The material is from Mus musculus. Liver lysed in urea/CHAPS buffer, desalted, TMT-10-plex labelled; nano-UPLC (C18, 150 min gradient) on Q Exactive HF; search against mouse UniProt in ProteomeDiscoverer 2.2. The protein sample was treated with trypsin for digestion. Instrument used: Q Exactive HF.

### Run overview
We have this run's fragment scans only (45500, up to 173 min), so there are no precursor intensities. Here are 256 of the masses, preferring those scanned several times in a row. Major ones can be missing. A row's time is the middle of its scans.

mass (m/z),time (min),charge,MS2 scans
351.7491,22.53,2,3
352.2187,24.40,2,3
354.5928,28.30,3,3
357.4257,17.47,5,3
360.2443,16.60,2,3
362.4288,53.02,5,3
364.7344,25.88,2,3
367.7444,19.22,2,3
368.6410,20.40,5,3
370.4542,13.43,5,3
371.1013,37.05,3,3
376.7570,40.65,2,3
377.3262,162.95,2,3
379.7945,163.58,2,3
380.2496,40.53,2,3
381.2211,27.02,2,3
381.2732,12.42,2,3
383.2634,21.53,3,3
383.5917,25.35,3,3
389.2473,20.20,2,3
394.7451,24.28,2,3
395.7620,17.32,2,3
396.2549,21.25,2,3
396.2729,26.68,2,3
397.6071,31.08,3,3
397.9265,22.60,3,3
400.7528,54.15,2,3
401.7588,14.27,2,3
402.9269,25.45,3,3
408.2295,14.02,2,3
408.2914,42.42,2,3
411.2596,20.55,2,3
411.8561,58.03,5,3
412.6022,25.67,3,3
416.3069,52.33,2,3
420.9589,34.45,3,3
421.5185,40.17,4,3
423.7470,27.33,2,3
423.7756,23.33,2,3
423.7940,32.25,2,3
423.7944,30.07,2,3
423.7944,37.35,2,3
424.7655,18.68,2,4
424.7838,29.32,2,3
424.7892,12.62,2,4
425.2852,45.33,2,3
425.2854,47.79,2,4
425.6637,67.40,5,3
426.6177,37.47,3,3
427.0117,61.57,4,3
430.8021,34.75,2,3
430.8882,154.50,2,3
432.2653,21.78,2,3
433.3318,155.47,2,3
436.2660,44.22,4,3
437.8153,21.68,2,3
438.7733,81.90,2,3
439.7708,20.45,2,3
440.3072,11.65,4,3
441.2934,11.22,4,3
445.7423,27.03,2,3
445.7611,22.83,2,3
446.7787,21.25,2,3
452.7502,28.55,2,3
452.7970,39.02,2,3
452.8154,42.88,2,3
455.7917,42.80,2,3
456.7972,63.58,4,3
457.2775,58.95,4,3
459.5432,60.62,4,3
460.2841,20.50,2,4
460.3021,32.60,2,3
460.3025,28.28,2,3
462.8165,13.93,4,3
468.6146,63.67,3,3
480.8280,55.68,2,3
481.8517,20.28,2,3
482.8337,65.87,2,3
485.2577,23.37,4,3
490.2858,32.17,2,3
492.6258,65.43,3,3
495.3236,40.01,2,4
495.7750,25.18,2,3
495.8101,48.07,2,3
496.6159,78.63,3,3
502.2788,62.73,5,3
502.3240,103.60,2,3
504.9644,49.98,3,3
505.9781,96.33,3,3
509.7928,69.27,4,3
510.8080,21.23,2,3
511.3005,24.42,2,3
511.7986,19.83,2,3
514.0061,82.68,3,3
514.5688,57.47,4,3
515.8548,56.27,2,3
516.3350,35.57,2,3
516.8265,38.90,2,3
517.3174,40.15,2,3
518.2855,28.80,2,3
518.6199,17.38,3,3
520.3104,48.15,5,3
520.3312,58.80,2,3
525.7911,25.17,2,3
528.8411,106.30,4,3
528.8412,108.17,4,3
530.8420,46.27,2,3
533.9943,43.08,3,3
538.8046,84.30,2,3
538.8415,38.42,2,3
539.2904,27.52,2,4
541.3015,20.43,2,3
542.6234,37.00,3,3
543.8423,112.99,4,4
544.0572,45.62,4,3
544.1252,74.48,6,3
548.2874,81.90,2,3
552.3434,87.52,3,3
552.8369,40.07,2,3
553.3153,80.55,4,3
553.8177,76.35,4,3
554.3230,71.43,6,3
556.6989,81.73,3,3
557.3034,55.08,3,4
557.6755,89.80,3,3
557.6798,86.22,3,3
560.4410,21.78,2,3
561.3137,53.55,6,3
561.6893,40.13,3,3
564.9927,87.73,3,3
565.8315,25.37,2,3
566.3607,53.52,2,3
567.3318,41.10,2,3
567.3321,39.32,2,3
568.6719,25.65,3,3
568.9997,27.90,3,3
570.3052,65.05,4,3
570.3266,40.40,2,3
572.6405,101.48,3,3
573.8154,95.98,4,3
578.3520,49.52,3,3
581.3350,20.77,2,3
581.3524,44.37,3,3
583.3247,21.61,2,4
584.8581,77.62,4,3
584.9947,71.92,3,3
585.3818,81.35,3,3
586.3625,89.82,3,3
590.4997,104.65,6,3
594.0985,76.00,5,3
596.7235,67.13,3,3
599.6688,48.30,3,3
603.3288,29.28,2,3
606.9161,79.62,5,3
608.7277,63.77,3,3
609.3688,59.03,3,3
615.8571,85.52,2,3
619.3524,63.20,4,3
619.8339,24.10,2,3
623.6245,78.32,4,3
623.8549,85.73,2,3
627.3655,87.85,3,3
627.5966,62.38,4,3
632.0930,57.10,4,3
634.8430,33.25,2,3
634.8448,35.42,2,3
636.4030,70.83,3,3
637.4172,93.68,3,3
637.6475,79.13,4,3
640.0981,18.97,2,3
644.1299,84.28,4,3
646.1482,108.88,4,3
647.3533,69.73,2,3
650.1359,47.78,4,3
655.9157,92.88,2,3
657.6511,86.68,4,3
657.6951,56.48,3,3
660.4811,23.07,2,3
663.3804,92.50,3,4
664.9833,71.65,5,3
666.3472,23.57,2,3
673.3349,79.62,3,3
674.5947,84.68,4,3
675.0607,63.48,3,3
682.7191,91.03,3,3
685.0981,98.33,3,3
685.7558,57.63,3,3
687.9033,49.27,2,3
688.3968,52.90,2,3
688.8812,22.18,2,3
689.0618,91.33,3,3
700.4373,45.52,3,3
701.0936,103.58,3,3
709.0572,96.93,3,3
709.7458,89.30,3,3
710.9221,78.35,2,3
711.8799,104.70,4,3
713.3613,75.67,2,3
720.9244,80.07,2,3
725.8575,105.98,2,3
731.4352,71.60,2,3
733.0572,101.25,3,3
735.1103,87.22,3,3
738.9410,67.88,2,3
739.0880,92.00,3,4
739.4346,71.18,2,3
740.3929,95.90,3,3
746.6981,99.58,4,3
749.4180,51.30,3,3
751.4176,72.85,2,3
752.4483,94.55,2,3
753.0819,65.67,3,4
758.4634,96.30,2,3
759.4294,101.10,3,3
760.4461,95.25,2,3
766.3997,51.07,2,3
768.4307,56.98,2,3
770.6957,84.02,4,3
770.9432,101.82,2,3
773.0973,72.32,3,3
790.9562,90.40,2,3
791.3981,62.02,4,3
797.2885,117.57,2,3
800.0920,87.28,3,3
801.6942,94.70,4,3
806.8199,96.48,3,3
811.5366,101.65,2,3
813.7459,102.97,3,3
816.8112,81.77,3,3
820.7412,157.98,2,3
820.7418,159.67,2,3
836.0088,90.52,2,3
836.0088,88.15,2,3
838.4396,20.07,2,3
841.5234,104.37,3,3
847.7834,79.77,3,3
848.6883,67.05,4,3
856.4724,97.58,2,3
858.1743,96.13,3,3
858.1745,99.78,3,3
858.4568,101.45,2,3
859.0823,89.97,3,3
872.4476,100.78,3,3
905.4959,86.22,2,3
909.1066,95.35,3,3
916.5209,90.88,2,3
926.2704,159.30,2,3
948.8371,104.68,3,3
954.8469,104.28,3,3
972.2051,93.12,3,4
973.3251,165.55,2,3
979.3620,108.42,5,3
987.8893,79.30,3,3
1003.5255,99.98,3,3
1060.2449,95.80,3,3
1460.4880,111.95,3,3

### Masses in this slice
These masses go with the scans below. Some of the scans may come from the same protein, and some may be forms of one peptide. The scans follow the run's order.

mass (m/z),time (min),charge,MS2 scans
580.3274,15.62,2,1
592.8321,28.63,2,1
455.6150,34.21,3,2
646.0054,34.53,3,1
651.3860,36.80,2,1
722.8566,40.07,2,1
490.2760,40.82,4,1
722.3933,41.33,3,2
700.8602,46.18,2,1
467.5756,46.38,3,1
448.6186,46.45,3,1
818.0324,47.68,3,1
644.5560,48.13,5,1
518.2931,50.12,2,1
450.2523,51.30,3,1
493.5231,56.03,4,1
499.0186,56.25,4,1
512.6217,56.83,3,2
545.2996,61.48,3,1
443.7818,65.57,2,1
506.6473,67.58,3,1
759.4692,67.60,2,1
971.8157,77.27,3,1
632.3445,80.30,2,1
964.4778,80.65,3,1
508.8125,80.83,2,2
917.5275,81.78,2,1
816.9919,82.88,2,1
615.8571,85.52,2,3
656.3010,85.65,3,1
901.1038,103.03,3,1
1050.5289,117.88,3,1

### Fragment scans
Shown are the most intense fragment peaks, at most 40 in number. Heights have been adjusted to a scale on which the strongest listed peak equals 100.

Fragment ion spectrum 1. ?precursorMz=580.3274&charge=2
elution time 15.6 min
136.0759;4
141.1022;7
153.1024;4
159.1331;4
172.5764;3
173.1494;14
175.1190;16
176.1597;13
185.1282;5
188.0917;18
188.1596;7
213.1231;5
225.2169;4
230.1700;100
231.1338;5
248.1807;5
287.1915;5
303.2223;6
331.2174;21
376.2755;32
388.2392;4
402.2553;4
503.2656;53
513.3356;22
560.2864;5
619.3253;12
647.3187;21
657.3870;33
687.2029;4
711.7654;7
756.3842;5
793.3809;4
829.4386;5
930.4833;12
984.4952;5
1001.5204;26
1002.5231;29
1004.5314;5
Assignment: [+229.1629]-TGDGSHK[+229.1629], probability 0.99
Source protein: Acyl-CoA desaturase 1 (Scd1, P13516) (or a close relative)
Peak identities:
tag ion: 230.1700
a1: 303.2223
b1: 331.2174
y1: 376.2755
b2: 388.2392
b3: 503.2656
y2: 513.3356
b4: 560.2864
a5: 619.3253
b5: 647.3187
y4: 657.3870
y6: 829.4386

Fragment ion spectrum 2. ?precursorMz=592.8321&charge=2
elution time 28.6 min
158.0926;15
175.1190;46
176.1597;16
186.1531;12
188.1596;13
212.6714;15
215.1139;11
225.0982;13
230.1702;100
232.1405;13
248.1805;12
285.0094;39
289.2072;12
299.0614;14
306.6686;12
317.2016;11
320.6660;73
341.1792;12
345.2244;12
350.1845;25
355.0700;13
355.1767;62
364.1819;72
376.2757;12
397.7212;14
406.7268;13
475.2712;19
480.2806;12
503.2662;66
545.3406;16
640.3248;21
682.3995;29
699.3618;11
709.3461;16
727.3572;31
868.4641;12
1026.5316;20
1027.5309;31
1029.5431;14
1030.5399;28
Assignment: [+229.1629]-SGEHSIIGR, probability 0.99
Source protein: Superoxide dismutase [Cu-Zn] (Sod1, P08228)
Peak identities:
y1-17: 158.0926
y1: 175.1190
y2-17: 215.1139
internal-HS: 225.0982
tag ion: 230.1702
y2: 232.1405
a1: 289.2072
b1: 317.2016
b4^2: 320.6660
y3: 345.2244
b5-18^2: 355.1767
b5^2: 364.1819
a3: 475.2712
b3: 503.2662
y5: 545.3406
b4: 640.3248
y6: 682.3995
a5: 699.3618
b5-18: 709.3461
b5: 727.3572
y8: 868.4641

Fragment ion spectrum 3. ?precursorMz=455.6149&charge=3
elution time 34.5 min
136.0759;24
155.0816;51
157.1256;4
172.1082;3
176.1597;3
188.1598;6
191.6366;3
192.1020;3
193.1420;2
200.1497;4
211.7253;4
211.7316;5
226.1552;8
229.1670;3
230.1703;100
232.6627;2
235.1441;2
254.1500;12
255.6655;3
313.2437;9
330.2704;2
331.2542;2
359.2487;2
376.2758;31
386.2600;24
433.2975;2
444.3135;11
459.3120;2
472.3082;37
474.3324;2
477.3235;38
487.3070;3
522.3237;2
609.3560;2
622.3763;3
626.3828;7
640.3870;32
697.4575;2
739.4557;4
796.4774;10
Assignment: NK[+229.1629]PGVYTK[+229.1629], probability 0.99
Source protein: Serine protease 1 (PRSS1, P00760, Bos taurus), a common contaminant
Peak identities:
Y immonium: 136.0759
internal-PG: 155.0816
tag ion: 230.1703
internal-PGV: 254.1500
y1-17: 359.2487
y1: 376.2758
a2: 444.3135
y2-18: 459.3120
b2: 472.3082
y2: 477.3235
b4-17: 609.3560
y3-18: 622.3763
b4: 626.3828
y3: 640.3870
y4: 739.4557
y5: 796.4774

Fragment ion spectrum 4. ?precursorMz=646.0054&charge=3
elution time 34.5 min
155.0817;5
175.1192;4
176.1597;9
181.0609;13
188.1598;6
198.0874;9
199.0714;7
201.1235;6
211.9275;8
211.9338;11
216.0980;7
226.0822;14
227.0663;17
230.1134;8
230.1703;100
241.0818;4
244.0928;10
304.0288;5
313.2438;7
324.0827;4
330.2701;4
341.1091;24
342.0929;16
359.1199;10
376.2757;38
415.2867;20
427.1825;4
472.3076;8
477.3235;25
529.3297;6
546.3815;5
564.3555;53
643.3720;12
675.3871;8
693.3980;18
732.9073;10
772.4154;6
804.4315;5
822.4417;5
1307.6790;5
Assignment: QDDLGK[+229.1629]GGNEESTK[+229.1629], probability 0.99
Source protein: Superoxide dismutase [Cu-Zn] (Sod1, P08228)
Peak identities:
a2: 216.0980
b2-18: 226.0822
b2-17: 227.0663
tag ion: 230.1703
b2: 244.0928
b3-18: 341.1091
b3-17: 342.0929
b3: 359.1199
y1: 376.2757
internal-GK[+229.1629]: 415.2867
internal-GK[+229.1629]G: 472.3076
y2: 477.3235
internal-GK[+229.1629]GG: 529.3297
y3: 564.3555
y4-18: 675.3871
y4: 693.3980
y10^2: 732.9073
y5-18: 804.4315
y5: 822.4417

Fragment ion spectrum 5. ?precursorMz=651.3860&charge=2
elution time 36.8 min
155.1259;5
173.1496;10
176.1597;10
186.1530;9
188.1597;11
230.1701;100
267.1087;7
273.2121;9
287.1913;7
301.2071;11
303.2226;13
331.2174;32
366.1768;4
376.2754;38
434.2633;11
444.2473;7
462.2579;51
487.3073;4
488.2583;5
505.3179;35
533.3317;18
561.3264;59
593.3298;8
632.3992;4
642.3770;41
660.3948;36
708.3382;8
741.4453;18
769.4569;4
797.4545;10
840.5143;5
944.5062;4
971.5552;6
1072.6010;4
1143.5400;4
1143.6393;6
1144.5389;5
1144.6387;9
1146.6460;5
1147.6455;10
Assignment: [+229.1629]-TMVVHEK[+229.1629], probability 0.99
Source protein: Superoxide dismutase [Cu-Zn] (Sod1, P08228)
Peak identities:
tag ion: 230.1701
internal-HE: 267.1087
a1: 303.2226
b1: 331.2174
internal-VHE: 366.1768
y1: 376.2754
a2: 434.2633
b2-18: 444.2473
b2: 462.2579
y2-18: 487.3073
y2: 505.3179
a3: 533.3317
b3: 561.3264
a4: 632.3992
y3: 642.3770
b4: 660.3948
y4: 741.4453
a5: 769.4569
b5: 797.4545
y5: 840.5143
y6: 971.5552

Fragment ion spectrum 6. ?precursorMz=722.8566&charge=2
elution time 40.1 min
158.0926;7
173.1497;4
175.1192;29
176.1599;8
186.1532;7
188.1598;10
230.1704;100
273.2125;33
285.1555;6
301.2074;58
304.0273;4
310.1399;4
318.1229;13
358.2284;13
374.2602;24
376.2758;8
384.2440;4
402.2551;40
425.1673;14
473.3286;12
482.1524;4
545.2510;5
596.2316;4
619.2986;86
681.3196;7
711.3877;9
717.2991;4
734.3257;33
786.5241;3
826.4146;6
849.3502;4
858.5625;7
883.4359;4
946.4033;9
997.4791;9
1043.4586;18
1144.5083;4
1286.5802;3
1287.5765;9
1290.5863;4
Assignment: [+229.1629]-ATPPDDGNLC[+57.0215]R, probability 0.99
Source protein: Sorbitol dehydrogenase (Sord, Q64442)
Peak identities:
y1-17: 158.0926
y1: 175.1192
tag ion: 230.1704
a1: 273.2125
internal-GNL: 285.1555
b1: 301.2074
internal-PPD: 310.1399
y2-17: 318.1229
a2: 374.2602
b2-18: 384.2440
b2: 402.2551
internal-PPDD: 425.1673
y4-17: 545.2510
internal-PPDDGN: 596.2316
y5: 619.2986
b5: 711.3877
y6-17: 717.2991
y6: 734.3257
b6: 826.4146
y7: 849.3502
b7: 883.4359
y8: 946.4033
b8: 997.4791
y9: 1043.4586
y10: 1144.5083

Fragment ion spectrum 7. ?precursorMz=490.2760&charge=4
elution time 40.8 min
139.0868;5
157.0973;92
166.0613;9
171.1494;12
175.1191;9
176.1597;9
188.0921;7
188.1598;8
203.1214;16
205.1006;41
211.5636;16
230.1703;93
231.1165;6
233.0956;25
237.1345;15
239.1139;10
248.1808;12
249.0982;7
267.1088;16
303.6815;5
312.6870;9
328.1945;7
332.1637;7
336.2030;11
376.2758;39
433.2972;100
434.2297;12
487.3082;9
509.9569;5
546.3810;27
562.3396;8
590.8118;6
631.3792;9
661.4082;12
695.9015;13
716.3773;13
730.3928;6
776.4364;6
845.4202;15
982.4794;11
Assignment: TMVVHEK[+229.1629]QDDLGK[+229.1629], probability 0.99
Source protein: Superoxide dismutase [Cu-Zn] (Sod1, P08228)
Peak identities:
a2: 205.1006
tag ion: 230.1703
b2: 233.0956
b3: 332.1637
internal-VVH: 336.2030
y1: 376.2758
y2: 433.2972
y9^3: 509.9569
y3: 546.3810
y7^2: 631.3792
y4: 661.4082
y8^2: 695.9015
internal-K[+229.1629]QDD: 716.3773
internal-EK[+229.1629]QD: 730.3928
y5: 776.4364

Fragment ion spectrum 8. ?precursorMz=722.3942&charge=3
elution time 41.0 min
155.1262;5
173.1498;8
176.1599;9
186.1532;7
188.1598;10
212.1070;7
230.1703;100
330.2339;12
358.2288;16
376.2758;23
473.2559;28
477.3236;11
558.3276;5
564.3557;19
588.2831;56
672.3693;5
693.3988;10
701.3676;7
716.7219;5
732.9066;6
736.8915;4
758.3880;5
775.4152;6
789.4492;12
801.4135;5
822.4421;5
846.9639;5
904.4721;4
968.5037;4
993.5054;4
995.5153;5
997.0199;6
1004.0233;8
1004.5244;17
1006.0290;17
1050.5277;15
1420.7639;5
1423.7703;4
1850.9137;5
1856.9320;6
Against scan 4, the neutral mass is about 229.17 Da heavier. The peaks in common include scan 4's y1, y2, y3, y4, y5 and y10^2. Shifted by that mass: that scan's b2 to 473.2559, b3 to 588.2831.
Assignment: [+229.1629]-QDDLGK[+229.1629]GGNEESTK[+229.1629], probability 0.99
Source protein: Superoxide dismutase [Cu-Zn] (Sod1, P08228)
Peak identities:
tag ion: 230.1703
a1: 330.2339
b1: 358.2288
y1: 376.2758
b2: 473.2559
y2: 477.3236
b6^2: 558.3276
y3: 564.3557
b3: 588.2831
b9^2: 672.3693
y4: 693.3988
b4: 701.3676
prec-17^3: 716.7219
y10^2: 732.9066
b10^2: 736.8915
b5: 758.3880
y11^2: 789.4492
b11^2: 801.4135
y5: 822.4421
y12^2: 846.9639
y13^2: 904.4721
y7: 993.5054
y8: 1050.5277

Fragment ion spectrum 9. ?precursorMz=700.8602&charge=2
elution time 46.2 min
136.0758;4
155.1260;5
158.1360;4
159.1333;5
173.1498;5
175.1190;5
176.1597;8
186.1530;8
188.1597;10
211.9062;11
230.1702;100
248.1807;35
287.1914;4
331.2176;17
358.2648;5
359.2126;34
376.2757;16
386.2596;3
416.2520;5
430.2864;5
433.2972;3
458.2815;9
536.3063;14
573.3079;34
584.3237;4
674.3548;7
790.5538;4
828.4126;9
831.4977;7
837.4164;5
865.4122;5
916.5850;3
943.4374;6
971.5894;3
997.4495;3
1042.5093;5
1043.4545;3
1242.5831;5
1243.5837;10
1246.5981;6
Assignment: [+229.1629]-EVDEYC[+57.0215]K[+229.1629], probability 0.99
Source protein: Sorbitol dehydrogenase (Sord, Q64442)
Peak identities:
Y immonium: 136.0758
tag ion: 230.1702
a1: 331.2176
y1-18: 358.2648
b1: 359.2126
y1: 376.2757
a2: 430.2864
b2: 458.2815
y2: 536.3063
b3: 573.3079
y4: 828.4126
a5: 837.4164
b5: 865.4122
y5: 943.4374
y6: 1042.5093

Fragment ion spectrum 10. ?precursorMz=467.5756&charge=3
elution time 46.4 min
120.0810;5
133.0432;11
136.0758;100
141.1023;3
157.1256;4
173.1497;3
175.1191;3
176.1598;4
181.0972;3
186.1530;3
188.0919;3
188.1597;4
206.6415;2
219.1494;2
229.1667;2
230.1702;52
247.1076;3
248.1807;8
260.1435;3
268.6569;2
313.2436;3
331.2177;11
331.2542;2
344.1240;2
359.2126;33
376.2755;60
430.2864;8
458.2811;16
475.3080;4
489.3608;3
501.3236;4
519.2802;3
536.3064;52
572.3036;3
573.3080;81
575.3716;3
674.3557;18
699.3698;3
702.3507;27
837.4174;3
Same neutral mass as scan 9, in a different charge state and at about the same time. The peaks in common include scan 9's b1, b2, b3, y1 and y2.
Assignment: [+229.1629]-EVDEYC[+57.0215]K[+229.1629], probability 0.99
Source protein: Sorbitol dehydrogenase (Sord, Q64442)
Peak identities:
C(cam) immonium: 133.0432
Y immonium: 136.0758
tag ion: 230.1702
y2-17^2: 260.1435
y2^2: 268.6569
a1: 331.2177
b1: 359.2126
y1: 376.2755
a2: 430.2864
b2: 458.2811
y2-17: 519.2802
y2: 536.3064
b3: 573.3080
a4: 674.3557
y3: 699.3698
b4: 702.3507

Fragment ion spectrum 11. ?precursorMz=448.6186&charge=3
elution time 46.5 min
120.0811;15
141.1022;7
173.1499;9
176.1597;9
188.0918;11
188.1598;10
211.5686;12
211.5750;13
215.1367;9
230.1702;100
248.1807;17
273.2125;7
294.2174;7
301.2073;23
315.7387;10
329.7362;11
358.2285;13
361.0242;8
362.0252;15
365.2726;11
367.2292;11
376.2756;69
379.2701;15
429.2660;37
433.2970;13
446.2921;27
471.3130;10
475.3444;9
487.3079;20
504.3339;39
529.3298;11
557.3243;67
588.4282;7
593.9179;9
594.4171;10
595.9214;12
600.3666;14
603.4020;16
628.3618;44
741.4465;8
Assignment: [+229.1629]-AQQALVQK[+229.1629], probability 0.99
Source protein: ATP synthase peripheral stalk subunit b, mitochondrial (Atp5pb, Q9CQQ7)
Peak identities:
tag ion: 230.1702
a1: 273.2125
b1: 301.2073
y1: 376.2756
b2: 429.2660
y2-17: 487.3079
y2: 504.3339
a3: 529.3298
b3: 557.3243
a4: 600.3666
y3: 603.4020
b4: 628.3618
b5: 741.4465

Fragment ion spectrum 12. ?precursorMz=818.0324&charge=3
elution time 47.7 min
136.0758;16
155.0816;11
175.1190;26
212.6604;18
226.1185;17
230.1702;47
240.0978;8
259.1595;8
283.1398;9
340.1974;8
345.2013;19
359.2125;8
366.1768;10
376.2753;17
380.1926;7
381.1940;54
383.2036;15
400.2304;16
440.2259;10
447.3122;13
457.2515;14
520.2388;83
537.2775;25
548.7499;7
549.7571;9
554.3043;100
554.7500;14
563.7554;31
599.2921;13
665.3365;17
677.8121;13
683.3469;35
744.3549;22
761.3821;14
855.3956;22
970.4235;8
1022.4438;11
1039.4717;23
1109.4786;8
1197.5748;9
Assignment: [+229.1629]-MREDYDSVEQDGDEPGPQR, probability 0.99
Source protein: RNA-binding protein 8A (Rbm8a, Q9CWZ3)
Peak identities:
Y immonium: 136.0758
internal-PG: 155.0816
y1: 175.1190
internal-PQ: 226.1185
tag ion: 230.1702
b2^2: 259.1595
internal-GPQ: 283.1398
internal-PGPQ: 380.1926
b4^2: 381.1940
y3-17: 383.2036
y3: 400.2304
y4-17: 440.2259
y4: 457.2515
b6^2: 520.2388
y5-17: 537.2775
y5: 554.3043
b7-18^2: 554.7500
b7^2: 563.7554
y6-18: 665.3365
b9^2: 677.8121
y6: 683.3469
b4-17: 744.3549
b4: 761.3821
y8: 855.3956
y9: 970.4235
b6-17: 1022.4438
b6: 1039.4717
b7-17: 1109.4786

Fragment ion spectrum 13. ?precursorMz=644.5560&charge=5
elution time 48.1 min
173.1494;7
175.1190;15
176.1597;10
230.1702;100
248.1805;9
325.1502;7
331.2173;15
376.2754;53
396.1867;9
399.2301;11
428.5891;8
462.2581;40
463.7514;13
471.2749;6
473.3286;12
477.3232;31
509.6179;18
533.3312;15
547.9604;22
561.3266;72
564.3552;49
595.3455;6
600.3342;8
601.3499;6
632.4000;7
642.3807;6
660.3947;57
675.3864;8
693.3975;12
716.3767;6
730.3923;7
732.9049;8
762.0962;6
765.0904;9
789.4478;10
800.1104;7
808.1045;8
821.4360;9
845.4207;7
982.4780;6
Relative to scan 8, the neutral mass is about 1053.58 Da heavier. Shared peaks include scan 8's y1, y2, y3, y4, y10^2 and y11^2.
Assignment: [+229.1629]-TMVVHEK[+229.1629]QDDLGK[+229.1629]GGNEESTK[+229.1629], probability 0.99
Source protein: Superoxide dismutase [Cu-Zn] (Sod1, P08228)
Peak identities:
tag ion: 230.1702
b1: 331.2173
y1: 376.2754
b5^2: 399.2301
b7^3: 428.5891
b2: 462.2581
b6^2: 463.7514
b8^3: 471.2749
y2: 477.3232
b9^3: 509.6179
a3: 533.3312
b10^3: 547.9604
b3: 561.3266
y3: 564.3552
internal-K[+229.1629]QD: 601.3499
a4: 632.4000
b7^2: 642.3807
b4: 660.3947
y4-18: 675.3864
y4: 693.3975
internal-K[+229.1629]QDD: 716.3767
internal-EK[+229.1629]QD: 730.3923
y10^2: 732.9049
y15^3: 765.0904
y11^2: 789.4478
y16^3: 808.1045
b10^2: 821.4360

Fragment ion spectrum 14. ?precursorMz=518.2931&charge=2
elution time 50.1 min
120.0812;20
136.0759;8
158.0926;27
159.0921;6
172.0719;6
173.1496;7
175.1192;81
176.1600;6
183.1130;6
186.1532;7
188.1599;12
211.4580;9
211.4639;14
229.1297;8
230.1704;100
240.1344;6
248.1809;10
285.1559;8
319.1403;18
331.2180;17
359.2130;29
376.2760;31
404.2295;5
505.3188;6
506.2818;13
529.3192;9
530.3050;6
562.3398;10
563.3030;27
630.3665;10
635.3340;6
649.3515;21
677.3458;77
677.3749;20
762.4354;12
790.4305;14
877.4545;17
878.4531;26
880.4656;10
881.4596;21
Assignment: [+229.1629]-EFGNLAR, probability 0.99
Source protein: Cytochrome b-c1 complex subunit 8 (Uqcrq, Q9CQ69)
Peak identities:
F immonium: 120.0812
y1-17: 158.0926
internal-GN: 172.0719
y1: 175.1192
y2-17: 229.1297
tag ion: 230.1704
internal-GNL: 285.1559
internal-FGN: 319.1403
a1: 331.2180
b1: 359.2130
b2: 506.2818
y5: 530.3050
b3: 563.3030
a4: 649.3515
b4: 677.3458
y6: 677.3749
a5: 762.4354
b5: 790.4305

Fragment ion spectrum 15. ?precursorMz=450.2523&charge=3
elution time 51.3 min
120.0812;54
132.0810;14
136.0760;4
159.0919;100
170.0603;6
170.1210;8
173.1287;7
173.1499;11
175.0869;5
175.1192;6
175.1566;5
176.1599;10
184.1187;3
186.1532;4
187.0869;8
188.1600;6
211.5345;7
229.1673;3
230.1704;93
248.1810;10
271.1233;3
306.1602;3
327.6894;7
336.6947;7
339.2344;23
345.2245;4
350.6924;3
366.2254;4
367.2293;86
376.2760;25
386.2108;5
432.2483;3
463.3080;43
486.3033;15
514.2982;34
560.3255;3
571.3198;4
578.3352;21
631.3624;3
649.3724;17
Assignment: [+229.1629]-HFWADSK[+229.1629], probability 0.99
Source protein: Cytochrome b5 type B (Cyb5b, Q9CQX2)
Peak identities:
F immonium: 120.0812
W immonium: 159.0919
b1^2: 184.1187
tag ion: 230.1704
a1: 339.2344
b3^2: 350.6924
b1: 367.2293
y1: 376.2760
b4^2: 386.2108
y2: 463.3080
a2: 486.3033
b2: 514.2982
y3-18: 560.3255
y3: 578.3352
y4-18: 631.3624
y4: 649.3724

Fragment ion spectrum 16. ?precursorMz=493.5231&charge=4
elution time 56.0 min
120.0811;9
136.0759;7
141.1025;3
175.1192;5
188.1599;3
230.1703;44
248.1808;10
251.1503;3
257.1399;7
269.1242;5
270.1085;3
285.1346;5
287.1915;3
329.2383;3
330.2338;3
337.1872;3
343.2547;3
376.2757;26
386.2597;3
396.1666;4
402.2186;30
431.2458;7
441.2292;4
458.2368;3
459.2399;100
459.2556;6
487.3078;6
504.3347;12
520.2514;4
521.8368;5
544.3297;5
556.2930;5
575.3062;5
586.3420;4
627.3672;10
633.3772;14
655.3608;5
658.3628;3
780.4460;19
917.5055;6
Assignment: [+229.1629]-GDGPVQGTIHFEQK[+229.1629], probability 0.99
Source protein: Superoxide dismutase [Cu-Zn] (Sod1, P08228)
Peak identities:
F immonium: 120.0811
tag ion: 230.1703
internal-IH: 251.1503
internal-HF-28: 257.1399
internal-DGP: 270.1085
internal-HF: 285.1346
b1: 287.1915
y1: 376.2757
b2: 402.2186
a3: 431.2458
b3-18: 441.2292
b3: 459.2399
y5^2: 459.2556
y2-17: 487.3078
y2: 504.3347
b4: 556.2930
a5: 627.3672
y3: 633.3772
b5: 655.3608
y4: 780.4460
y5: 917.5055

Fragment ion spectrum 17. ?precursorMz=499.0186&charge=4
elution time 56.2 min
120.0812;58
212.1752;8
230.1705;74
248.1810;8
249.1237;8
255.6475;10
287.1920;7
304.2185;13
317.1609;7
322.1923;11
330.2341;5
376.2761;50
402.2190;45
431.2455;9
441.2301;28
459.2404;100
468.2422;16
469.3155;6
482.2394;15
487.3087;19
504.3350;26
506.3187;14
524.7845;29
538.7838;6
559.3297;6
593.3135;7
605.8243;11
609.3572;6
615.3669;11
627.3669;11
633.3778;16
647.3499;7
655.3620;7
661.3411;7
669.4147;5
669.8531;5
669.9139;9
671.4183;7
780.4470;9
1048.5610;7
Assignment: not identified

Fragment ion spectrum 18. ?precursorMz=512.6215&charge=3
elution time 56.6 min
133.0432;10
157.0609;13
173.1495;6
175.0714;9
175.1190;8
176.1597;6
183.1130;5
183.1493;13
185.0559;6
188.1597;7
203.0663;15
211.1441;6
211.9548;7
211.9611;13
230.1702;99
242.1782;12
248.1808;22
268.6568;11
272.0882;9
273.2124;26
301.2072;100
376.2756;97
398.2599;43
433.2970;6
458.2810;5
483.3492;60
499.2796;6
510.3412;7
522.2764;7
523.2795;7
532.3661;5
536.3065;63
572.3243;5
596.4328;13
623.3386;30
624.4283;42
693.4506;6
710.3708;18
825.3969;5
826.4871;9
Assignment: [+229.1629]-APILSDSSC[+57.0215]K[+229.1629], probability 0.99
Source protein: Serine protease 1 (PRSS1, P00760, Bos taurus), a common contaminant
Peak identities:
C(cam) immonium: 133.0432
internal-SS-18: 157.0609
internal-SS: 175.0714
internal-PI-28: 183.1493
internal-SD-18: 185.0559
internal-SD: 203.0663
internal-PI: 211.1441
tag ion: 230.1702
y2^2: 268.6568
a1: 273.2124
b1: 301.2072
y1: 376.2756
b2: 398.2599
a3: 483.3492
y2: 536.3065
a4: 596.4328
y3: 623.3386
b4: 624.4283
b5-18: 693.4506
y4: 710.3708
y5: 825.3969
b6: 826.4871

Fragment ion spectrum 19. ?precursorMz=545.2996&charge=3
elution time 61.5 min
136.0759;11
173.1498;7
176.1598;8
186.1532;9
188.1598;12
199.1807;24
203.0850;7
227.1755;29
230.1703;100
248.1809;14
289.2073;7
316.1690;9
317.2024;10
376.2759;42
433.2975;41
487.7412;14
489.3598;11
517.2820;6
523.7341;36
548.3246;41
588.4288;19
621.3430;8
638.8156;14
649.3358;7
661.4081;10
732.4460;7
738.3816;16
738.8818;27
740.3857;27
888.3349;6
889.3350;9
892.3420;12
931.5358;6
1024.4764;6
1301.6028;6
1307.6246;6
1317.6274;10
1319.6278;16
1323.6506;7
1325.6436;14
Assignment: [+229.1629]-SSGTSYPDVLK[+229.1629], carrying a sodium ion in place of a proton (+21.982 Da) at an undetermined site, probability 0.90
Source protein: Serine protease 1 (PRSS1, P00760, Bos taurus), a common contaminant
Peak identities:
Y immonium: 136.0759
tag ion: 230.1703
a1: 289.2073
b1: 317.2024
y1: 376.2759
y2: 489.3598
y3: 588.4288
a5: 621.3430
b5: 649.3358

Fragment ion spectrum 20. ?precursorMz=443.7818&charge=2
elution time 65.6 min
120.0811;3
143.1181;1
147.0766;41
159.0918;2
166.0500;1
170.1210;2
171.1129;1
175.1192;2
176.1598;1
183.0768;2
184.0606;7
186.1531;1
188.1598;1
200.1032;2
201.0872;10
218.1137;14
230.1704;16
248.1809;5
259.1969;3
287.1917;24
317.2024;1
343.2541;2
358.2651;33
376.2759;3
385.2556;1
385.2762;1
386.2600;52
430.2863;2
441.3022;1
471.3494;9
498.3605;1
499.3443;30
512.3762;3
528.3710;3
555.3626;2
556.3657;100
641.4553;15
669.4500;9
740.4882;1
Assignment: [+229.1629]-GVIGIAQ, probability 0.98
Source protein: Superoxide dismutase [Cu-Zn] (Sod1, P08228)
Peak identities:
internal-IG-28: 143.1181
y1: 147.0766
internal-IG: 171.1129
y2-18: 200.1032
y2-17: 201.0872
y2: 218.1137
tag ion: 230.1704
a1: 259.1969
b1: 287.1917
a2: 358.2651
b2: 386.2600
a3: 471.3494
b3: 499.3443
a4: 528.3710
b4: 556.3657
a5: 641.4553
b5: 669.4500
b6: 740.4882

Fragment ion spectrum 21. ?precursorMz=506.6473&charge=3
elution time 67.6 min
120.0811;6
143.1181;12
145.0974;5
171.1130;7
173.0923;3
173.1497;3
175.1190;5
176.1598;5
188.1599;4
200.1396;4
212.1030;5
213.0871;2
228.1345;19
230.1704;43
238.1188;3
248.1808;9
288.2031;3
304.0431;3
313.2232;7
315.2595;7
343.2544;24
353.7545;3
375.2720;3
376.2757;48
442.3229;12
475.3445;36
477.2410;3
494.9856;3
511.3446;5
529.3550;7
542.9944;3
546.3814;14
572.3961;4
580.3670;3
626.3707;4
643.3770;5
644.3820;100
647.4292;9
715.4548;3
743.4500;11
Assignment: [+229.1629]-LVSDVQTAVK[+229.1629], probability 0.99
Source protein: Prosaposin (Psap, Q61207)
Peak identities:
internal-AV-28: 143.1181
internal-TA-28: 145.0974
internal-AV: 171.1130
internal-TA: 173.0923
internal-VQ-28: 200.1396
internal-VQ: 228.1345
tag ion: 230.1704
a1: 315.2595
b1: 343.2544
y1: 376.2757
b2: 442.3229
y2: 475.3445
b3-18: 511.3446
b3: 529.3550
y3: 546.3814
b4-18: 626.3707
b4: 644.3820
y4: 647.4292
a5: 715.4548
b5: 743.4500

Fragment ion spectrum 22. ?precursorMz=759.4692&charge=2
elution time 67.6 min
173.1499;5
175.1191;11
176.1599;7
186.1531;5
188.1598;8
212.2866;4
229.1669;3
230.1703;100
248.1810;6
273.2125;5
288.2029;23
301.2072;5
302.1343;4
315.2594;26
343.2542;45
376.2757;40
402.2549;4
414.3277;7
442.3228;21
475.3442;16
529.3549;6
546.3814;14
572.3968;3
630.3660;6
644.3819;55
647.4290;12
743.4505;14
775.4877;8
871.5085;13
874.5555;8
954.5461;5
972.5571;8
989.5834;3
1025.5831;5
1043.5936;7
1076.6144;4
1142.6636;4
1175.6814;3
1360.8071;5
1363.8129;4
Same neutral mass as scan 21, in a different charge state and at about the same time. Recurring here: that scan's b2, b3, b4, b5, y1, y2, y3 and y4.
Assignment: [+229.1629]-LVSDVQTAVK[+229.1629], probability 0.99
Source protein: Prosaposin (Psap, Q61207)
Peak identities:
tag ion: 230.1703
internal-VSD: 302.1343
a1: 315.2594
b1: 343.2542
y1: 376.2757
a2: 414.3277
b2: 442.3228
y2: 475.3442
b3: 529.3549
y3: 546.3814
b4: 644.3819
y4: 647.4290
b5: 743.4505
y5: 775.4877
b6: 871.5085
y6: 874.5555
b7-18: 954.5461
b7: 972.5571
y7: 989.5834
b8-18: 1025.5831
b8: 1043.5936
y8: 1076.6144
b9: 1142.6636
y9: 1175.6814

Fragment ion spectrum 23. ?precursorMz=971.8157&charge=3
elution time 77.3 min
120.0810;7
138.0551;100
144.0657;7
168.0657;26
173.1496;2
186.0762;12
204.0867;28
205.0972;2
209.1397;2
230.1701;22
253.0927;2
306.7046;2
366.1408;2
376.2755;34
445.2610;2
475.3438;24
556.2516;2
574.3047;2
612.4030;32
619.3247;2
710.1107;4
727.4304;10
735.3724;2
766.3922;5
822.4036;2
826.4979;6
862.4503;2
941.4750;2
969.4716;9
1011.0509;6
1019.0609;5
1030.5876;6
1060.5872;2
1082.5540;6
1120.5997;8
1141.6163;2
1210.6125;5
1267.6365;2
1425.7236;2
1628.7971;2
Assignment: [+229.1629]-TNSSFIQGFVDHVK[+229.1629] with an N-glycan of about 876 Da, composition not settled, probability 0.90
Source protein: Prosaposin (Psap, Q61207)
Peak identities:
F immonium: 120.0810
HexNAc fragment: 138.0551
HexNAc fragment: 144.0657
HexNAc-2H2O: 168.0657
HexNAc-H2O: 186.0762
HexNAc: 204.0867
internal-GF: 205.0972
tag ion: 230.1701
internal-DH: 253.0927
y3^2: 306.7046
HexHexNAc: 366.1408
y1: 376.2755
b2: 445.2610
y2: 475.3438
y3: 612.4030
b4: 619.3247
y4: 727.4304
b5: 766.3922
y5: 826.4979
b6-17: 862.4503
Y0^2: 1019.0609
y7: 1030.5876
Y1^2: 1120.5997
y8-17: 1141.6163
b11: 1425.7236

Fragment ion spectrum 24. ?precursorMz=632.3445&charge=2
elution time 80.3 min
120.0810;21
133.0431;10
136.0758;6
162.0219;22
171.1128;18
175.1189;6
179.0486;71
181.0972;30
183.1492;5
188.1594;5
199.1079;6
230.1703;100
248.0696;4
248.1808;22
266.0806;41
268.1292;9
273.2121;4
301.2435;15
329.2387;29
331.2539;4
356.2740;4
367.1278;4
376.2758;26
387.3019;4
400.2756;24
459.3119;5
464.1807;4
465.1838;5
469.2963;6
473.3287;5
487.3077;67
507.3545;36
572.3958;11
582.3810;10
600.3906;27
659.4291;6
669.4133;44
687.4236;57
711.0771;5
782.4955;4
Assignment: [+229.1629]-VASISLPTSC[+57.0215], probability 0.99
Source protein: Serine protease 1 (PRSS1, P00760, Bos taurus), a common contaminant
Peak identities:
C(cam) immonium: 133.0431
internal-PT-28: 171.1128
y1: 179.0486
internal-PT-18: 181.0972
internal-PT: 199.1079
tag ion: 230.1703
y2-18: 248.0696
y2: 266.0806
a1: 301.2435
b1: 329.2387
y3: 367.1278
b2: 400.2756
a3: 459.3119
y4: 464.1807
b3-18: 469.2963
b3: 487.3077
a4: 572.3958
b4-18: 582.3810
b4: 600.3906
a5: 659.4291
b5-18: 669.4133
b5: 687.4236
b6-18: 782.4955

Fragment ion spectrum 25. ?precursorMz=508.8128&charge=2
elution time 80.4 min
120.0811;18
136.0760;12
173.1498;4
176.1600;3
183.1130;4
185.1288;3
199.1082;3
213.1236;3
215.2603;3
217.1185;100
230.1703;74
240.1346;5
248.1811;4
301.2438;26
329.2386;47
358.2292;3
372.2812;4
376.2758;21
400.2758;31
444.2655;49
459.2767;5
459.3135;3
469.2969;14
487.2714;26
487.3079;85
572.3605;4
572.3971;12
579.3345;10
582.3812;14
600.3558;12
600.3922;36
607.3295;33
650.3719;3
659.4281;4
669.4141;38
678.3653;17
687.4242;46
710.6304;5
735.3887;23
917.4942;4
Against scan 24, this peptide measures about 247.06 Da lighter. Recurring here: that scan's b1, b2, b3, b4 and b5. Moved by the same mass: that scan's y4 to 217.1185 (y2 here).
Assignment: [+229.1629]-VASISLPT, probability 0.99
Source protein: Serine protease 1 (PRSS1, P00760, Bos taurus), a common contaminant
Peak identities:
y2-18: 199.1082
y2: 217.1185
tag ion: 230.1703
a1: 301.2438
b1: 329.2386
a2: 372.2812
b2: 400.2758
a3: 459.3135
b3-18: 469.2969
b3: 487.3079
a4: 572.3971
b4-18: 582.3812
b4: 600.3922
a5: 659.4281
b5-18: 669.4141
b5: 687.4242

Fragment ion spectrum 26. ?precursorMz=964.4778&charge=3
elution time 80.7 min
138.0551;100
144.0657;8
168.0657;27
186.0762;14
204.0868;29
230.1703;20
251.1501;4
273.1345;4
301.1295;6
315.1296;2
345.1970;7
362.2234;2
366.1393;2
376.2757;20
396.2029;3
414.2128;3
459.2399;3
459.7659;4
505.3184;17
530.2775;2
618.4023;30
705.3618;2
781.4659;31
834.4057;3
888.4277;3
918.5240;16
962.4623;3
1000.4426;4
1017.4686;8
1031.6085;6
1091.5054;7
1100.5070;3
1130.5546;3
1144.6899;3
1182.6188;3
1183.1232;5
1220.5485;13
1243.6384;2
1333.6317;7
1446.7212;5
Assignment: no peptide assigned

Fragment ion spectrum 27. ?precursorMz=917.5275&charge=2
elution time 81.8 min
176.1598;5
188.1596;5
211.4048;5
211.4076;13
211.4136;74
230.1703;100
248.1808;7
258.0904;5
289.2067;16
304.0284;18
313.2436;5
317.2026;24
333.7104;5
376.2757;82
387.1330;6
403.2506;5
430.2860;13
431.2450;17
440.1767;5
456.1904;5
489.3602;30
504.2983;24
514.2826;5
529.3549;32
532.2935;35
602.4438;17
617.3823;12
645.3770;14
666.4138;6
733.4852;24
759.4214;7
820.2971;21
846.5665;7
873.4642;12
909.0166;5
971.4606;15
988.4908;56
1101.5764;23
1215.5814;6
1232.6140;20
Assignment: [+229.1629]-SNTLNNDIMLIK[+229.1629], probability 0.99
Source protein: Serine protease 1 (PRSS1, P00760, Bos taurus), a common contaminant
Peak identities:
tag ion: 230.1703
a1: 289.2067
b1: 317.2026
y1: 376.2757
a2: 403.2506
b2: 431.2450
y2: 489.3602
a3: 504.2983
b3-18: 514.2826
b3: 532.2935
y3: 602.4438
a4: 617.3823
b4: 645.3770
y4: 733.4852
b5: 759.4214
y5: 846.5665
b6: 873.4642
prec-17^2: 909.0166
b7-17: 971.4606
b7: 988.4908
b8: 1101.5764
b9-17: 1215.5814
b9: 1232.6140

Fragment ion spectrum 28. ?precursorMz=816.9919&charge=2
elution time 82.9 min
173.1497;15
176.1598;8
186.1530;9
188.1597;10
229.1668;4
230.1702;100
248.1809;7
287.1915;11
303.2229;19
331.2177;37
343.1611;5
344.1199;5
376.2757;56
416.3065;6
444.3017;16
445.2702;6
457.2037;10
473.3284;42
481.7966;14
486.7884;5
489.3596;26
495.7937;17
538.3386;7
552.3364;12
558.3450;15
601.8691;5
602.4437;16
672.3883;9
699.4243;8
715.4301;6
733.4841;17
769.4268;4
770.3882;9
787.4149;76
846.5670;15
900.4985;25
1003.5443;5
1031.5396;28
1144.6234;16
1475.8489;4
Relative to scan 27, the neutral mass is about 201.07 Da lighter. Recurring here: scan 27's y1, y2, y3, y4 and y5. Moved by the same mass: scan 27's b3 to 331.2177 (b1 here), b4 to 444.3017 (b2 here), b5 to 558.3450 (b3 here), b6 to 672.3883 (b4 here), b7 to 787.4149 (b5 here).
Assignment: [+229.1629]-TLNNDIMLIK[+229.1629], probability 0.99
Source protein: Serine protease 1 (PRSS1, P00760, Bos taurus) (or a close relative), a common contaminant
Peak identities:
tag ion: 230.1702
a1: 303.2229
b1: 331.2177
internal-NDI: 343.1611
internal-NND: 344.1199
y1: 376.2757
a2: 416.3065
b2: 444.3017
internal-LNND: 457.2037
y2: 489.3596
b3: 558.3450
y3: 602.4437
b4: 672.3883
y4: 733.4841
b5-17: 770.3882
b5: 787.4149
y5: 846.5670
b6: 900.4985
a7: 1003.5443
b7: 1031.5396
b8: 1144.6234

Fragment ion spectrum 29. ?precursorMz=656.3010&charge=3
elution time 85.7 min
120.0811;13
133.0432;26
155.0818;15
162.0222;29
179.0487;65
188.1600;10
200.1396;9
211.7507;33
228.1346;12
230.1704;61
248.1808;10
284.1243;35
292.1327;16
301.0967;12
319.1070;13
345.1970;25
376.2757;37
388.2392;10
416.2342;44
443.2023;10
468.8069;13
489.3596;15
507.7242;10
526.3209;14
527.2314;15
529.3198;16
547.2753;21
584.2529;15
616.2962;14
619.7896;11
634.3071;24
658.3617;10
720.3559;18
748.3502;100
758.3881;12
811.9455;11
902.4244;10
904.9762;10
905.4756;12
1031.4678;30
Assignment: [+229.1629]-GEMSNPGEVC[+57.0215]SALNLC[+57.0215], probability 0.99
Source protein: Prosaposin (Psap, Q61207)
Peak identities:
C(cam) immonium: 133.0432
y1: 179.0487
tag ion: 230.1704
internal-PGE: 284.1243
y2: 292.1327
internal-C[+57.0215]SA-18: 301.0967
internal-C[+57.0215]SA: 319.1070
a2: 388.2392
b2: 416.2342
b3: 547.2753
b4-18: 616.2962
b4: 634.3071
a5: 720.3559
b5: 748.3502
b7: 902.4244
b8: 1031.4678

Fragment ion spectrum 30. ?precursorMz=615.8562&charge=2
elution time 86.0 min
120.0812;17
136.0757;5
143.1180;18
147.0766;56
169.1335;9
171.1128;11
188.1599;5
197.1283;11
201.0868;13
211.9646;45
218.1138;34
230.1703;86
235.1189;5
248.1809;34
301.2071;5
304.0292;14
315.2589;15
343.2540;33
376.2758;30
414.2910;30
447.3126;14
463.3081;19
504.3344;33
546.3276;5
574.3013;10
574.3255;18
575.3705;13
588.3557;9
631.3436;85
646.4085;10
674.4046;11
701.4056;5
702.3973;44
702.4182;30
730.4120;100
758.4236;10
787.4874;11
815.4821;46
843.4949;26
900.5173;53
Relative to scan 20, this peptide measures about 344.15 Da heavier. Recurring here: scan 20's y1 and y2. Shifted by that mass: scan 20's b1 to 631.3436 (b4 here), b2 to 730.4120 (b5 here), b3 to 843.4949 (b6 here), b4 to 900.5173 (b7 here).
Assignment: [+229.1629]-LAC[+57.0215]GVIGIAQ, probability 0.99
Source protein: Superoxide dismutase [Cu-Zn] (Sod1, P08228)
Peak identities:
internal-IG-28: 143.1180
y1: 147.0766
internal-IG: 171.1128
y2-17: 201.0868
y2: 218.1138
tag ion: 230.1703
a1: 315.2589
b1: 343.2540
b2: 414.2910
a3: 546.3276
b3: 574.3255
b4: 631.3436
a5: 702.4182
b5: 730.4120
b6: 843.4949
b7: 900.5173

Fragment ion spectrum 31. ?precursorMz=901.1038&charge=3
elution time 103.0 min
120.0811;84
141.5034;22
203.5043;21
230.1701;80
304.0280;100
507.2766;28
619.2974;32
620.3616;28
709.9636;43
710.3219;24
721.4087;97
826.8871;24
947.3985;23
Assignment: [+229.1629]-YNLTPTIFFC[+57.0215]ATPPDDGNLC[+57.0215]R, probability 0.60; alternatively anything else, probability 0.40
Source protein: Sorbitol dehydrogenase (Sord, Q64442), if the peptide is right
Peak identities:
F immonium: 120.0811
tag ion: 230.1701
b2: 507.2766
y5: 619.2974
b3: 620.3616
b4: 721.4087

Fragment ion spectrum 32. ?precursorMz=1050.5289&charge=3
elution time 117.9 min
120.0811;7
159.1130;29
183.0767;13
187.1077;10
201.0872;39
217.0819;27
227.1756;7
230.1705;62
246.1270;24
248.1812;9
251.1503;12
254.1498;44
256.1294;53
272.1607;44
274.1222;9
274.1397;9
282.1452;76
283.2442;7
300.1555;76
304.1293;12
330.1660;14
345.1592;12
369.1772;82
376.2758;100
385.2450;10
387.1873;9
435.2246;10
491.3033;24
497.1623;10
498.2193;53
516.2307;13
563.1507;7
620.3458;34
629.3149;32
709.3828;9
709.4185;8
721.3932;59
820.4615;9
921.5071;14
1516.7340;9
Assignment: [+42.0106]-ASVSELAC[+57.0215]IYSALILHDDEVTVTEDK[+229.1629], probability 0.90
Source protein: Large ribosomal subunit protein P1 (Rplp1, P47955)
Peak identities:
internal-SV-28: 159.1130
b2-18: 183.0767
internal-SV: 187.1077
b2: 201.0872
internal-SE: 217.0819
internal-LI: 227.1756
tag ion: 230.1705
internal-C[+57.0215]I-28: 246.1270
internal-LH: 251.1503
internal-SVS-18: 256.1294
a3: 272.1607
internal-C[+57.0215]I: 274.1222
internal-SVS: 274.1397
b3-18: 282.1452
b3: 300.1555
internal-SEL: 330.1660
internal-LAC[+57.0215]: 345.1592
b4-18: 369.1772
y1: 376.2758
internal-SALI: 385.2450
b4: 387.1873
internal-IYSA: 435.2246
y2: 491.3033
internal-HDDE: 497.1623
b5-18: 498.2193
b5: 516.2307
y3: 620.3458
b6: 629.3149
y4: 721.3932
y5: 820.4615
y6: 921.5071
y11: 1516.7340

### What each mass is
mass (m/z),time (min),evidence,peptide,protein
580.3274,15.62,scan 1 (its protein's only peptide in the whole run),[+229.1629]-TGDGSHK[+229.1629],Scd1 (or a close relative) (rests on one peptide)
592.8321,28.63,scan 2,[+229.1629]-SGEHSIIGR,Sod1
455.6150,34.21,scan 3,NK[+229.1629]PGVYTK[+229.1629],"PRSS1 of Bos taurus, a contaminant"
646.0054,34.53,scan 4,QDDLGK[+229.1629]GGNEESTK[+229.1629],Sod1
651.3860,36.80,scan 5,[+229.1629]-TMVVHEK[+229.1629],Sod1
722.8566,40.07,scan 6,[+229.1629]-ATPPDDGNLC[+57.0215]R,Sord
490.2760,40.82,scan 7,TMVVHEK[+229.1629]QDDLGK[+229.1629],Sod1
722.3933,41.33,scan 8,[+229.1629]-QDDLGK[+229.1629]GGNEESTK[+229.1629],Sod1
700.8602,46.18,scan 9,[+229.1629]-EVDEYC[+57.0215]K[+229.1629],Sord
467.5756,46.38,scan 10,[+229.1629]-EVDEYC[+57.0215]K[+229.1629],Sord
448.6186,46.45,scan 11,[+229.1629]-AQQALVQK[+229.1629],Atp5pb
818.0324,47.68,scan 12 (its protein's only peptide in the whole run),[+229.1629]-MREDYDSVEQDGDEPGPQR,Rbm8a (rests on one peptide)
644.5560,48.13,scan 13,[+229.1629]-TMVVHEK[+229.1629]QDDLGK[+229.1629]GGNEESTK[+229.1629],Sod1
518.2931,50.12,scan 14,[+229.1629]-EFGNLAR,Uqcrq
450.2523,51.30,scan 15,[+229.1629]-HFWADSK[+229.1629],Cyb5b
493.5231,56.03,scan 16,[+229.1629]-GDGPVQGTIHFEQK[+229.1629],Sod1
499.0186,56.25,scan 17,unassigned,-
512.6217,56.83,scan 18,[+229.1629]-APILSDSSC[+57.0215]K[+229.1629],"PRSS1 of Bos taurus, a contaminant"
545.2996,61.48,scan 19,[+229.1629]-SSGTSYPDVLK[+229.1629] + a sodium ion in place of a proton (+21.982 Da) (site open),"PRSS1 of Bos taurus, a contaminant"
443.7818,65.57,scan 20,[+229.1629]-GVIGIAQ,Sod1
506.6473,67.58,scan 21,[+229.1629]-LVSDVQTAVK[+229.1629],Psap
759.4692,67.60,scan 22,[+229.1629]-LVSDVQTAVK[+229.1629],Psap
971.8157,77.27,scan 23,"[+229.1629]-TNSSFIQGFVDHVK[+229.1629] with an N-glycan of about 876 Da, composition not settled",Psap
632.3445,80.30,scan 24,[+229.1629]-VASISLPTSC[+57.0215],"PRSS1 of Bos taurus, a contaminant"
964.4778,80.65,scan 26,unassigned,-
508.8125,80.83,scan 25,[+229.1629]-VASISLPT,"PRSS1 of Bos taurus, a contaminant"
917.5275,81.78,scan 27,[+229.1629]-SNTLNNDIMLIK[+229.1629],"PRSS1 of Bos taurus, a contaminant"
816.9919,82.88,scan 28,[+229.1629]-TLNNDIMLIK[+229.1629],"PRSS1 of Bos taurus (or a close relative), a contaminant"
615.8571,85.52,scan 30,[+229.1629]-LAC[+57.0215]GVIGIAQ,Sod1
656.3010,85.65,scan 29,[+229.1629]-GEMSNPGEVC[+57.0215]SALNLC[+57.0215],Psap
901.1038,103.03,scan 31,[+229.1629]-YNLTPTIFFC[+57.0215]ATPPDDGNLC[+57.0215]R (uncertain),"Sord, if the peptide is right"
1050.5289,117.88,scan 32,[+42.0106]-ASVSELAC[+57.0215]IYSALILHDDEVTVTEDK[+229.1629],Rplp1

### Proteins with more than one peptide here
- Scans 2, 4, 5, 7, 8, 13, 16, 20 and 30: 8 peptides of Superoxide dismutase [Cu-Zn] (Sod1, P08228). These scans cover residues 11-24, 108-137 and 145-154 of its 154 residues.
- Scans 3, 18, 19, 24, 25, 27 and 28: 7 peptides of Serine protease 1 (PRSS1, P00760, Bos taurus), a common contaminant. These scans cover residues 101-112, 123-132, 149-159, 163-172 and 224-231 of its 246 residues. 1 of the peptides could also come from a close relative.
- Scans 6, 9 and 10: 2 peptides of Sorbitol dehydrogenase (Sord, Q64442). These scans cover residues 101-107 and 121-131 of its 357 residues. Scan 31 may belong here too.
- Scans 21, 22, 23 and 29: 3 peptides of Prosaposin (Psap, Q61207). These scans cover residues 123-138 and 203-226 of its 557 residues.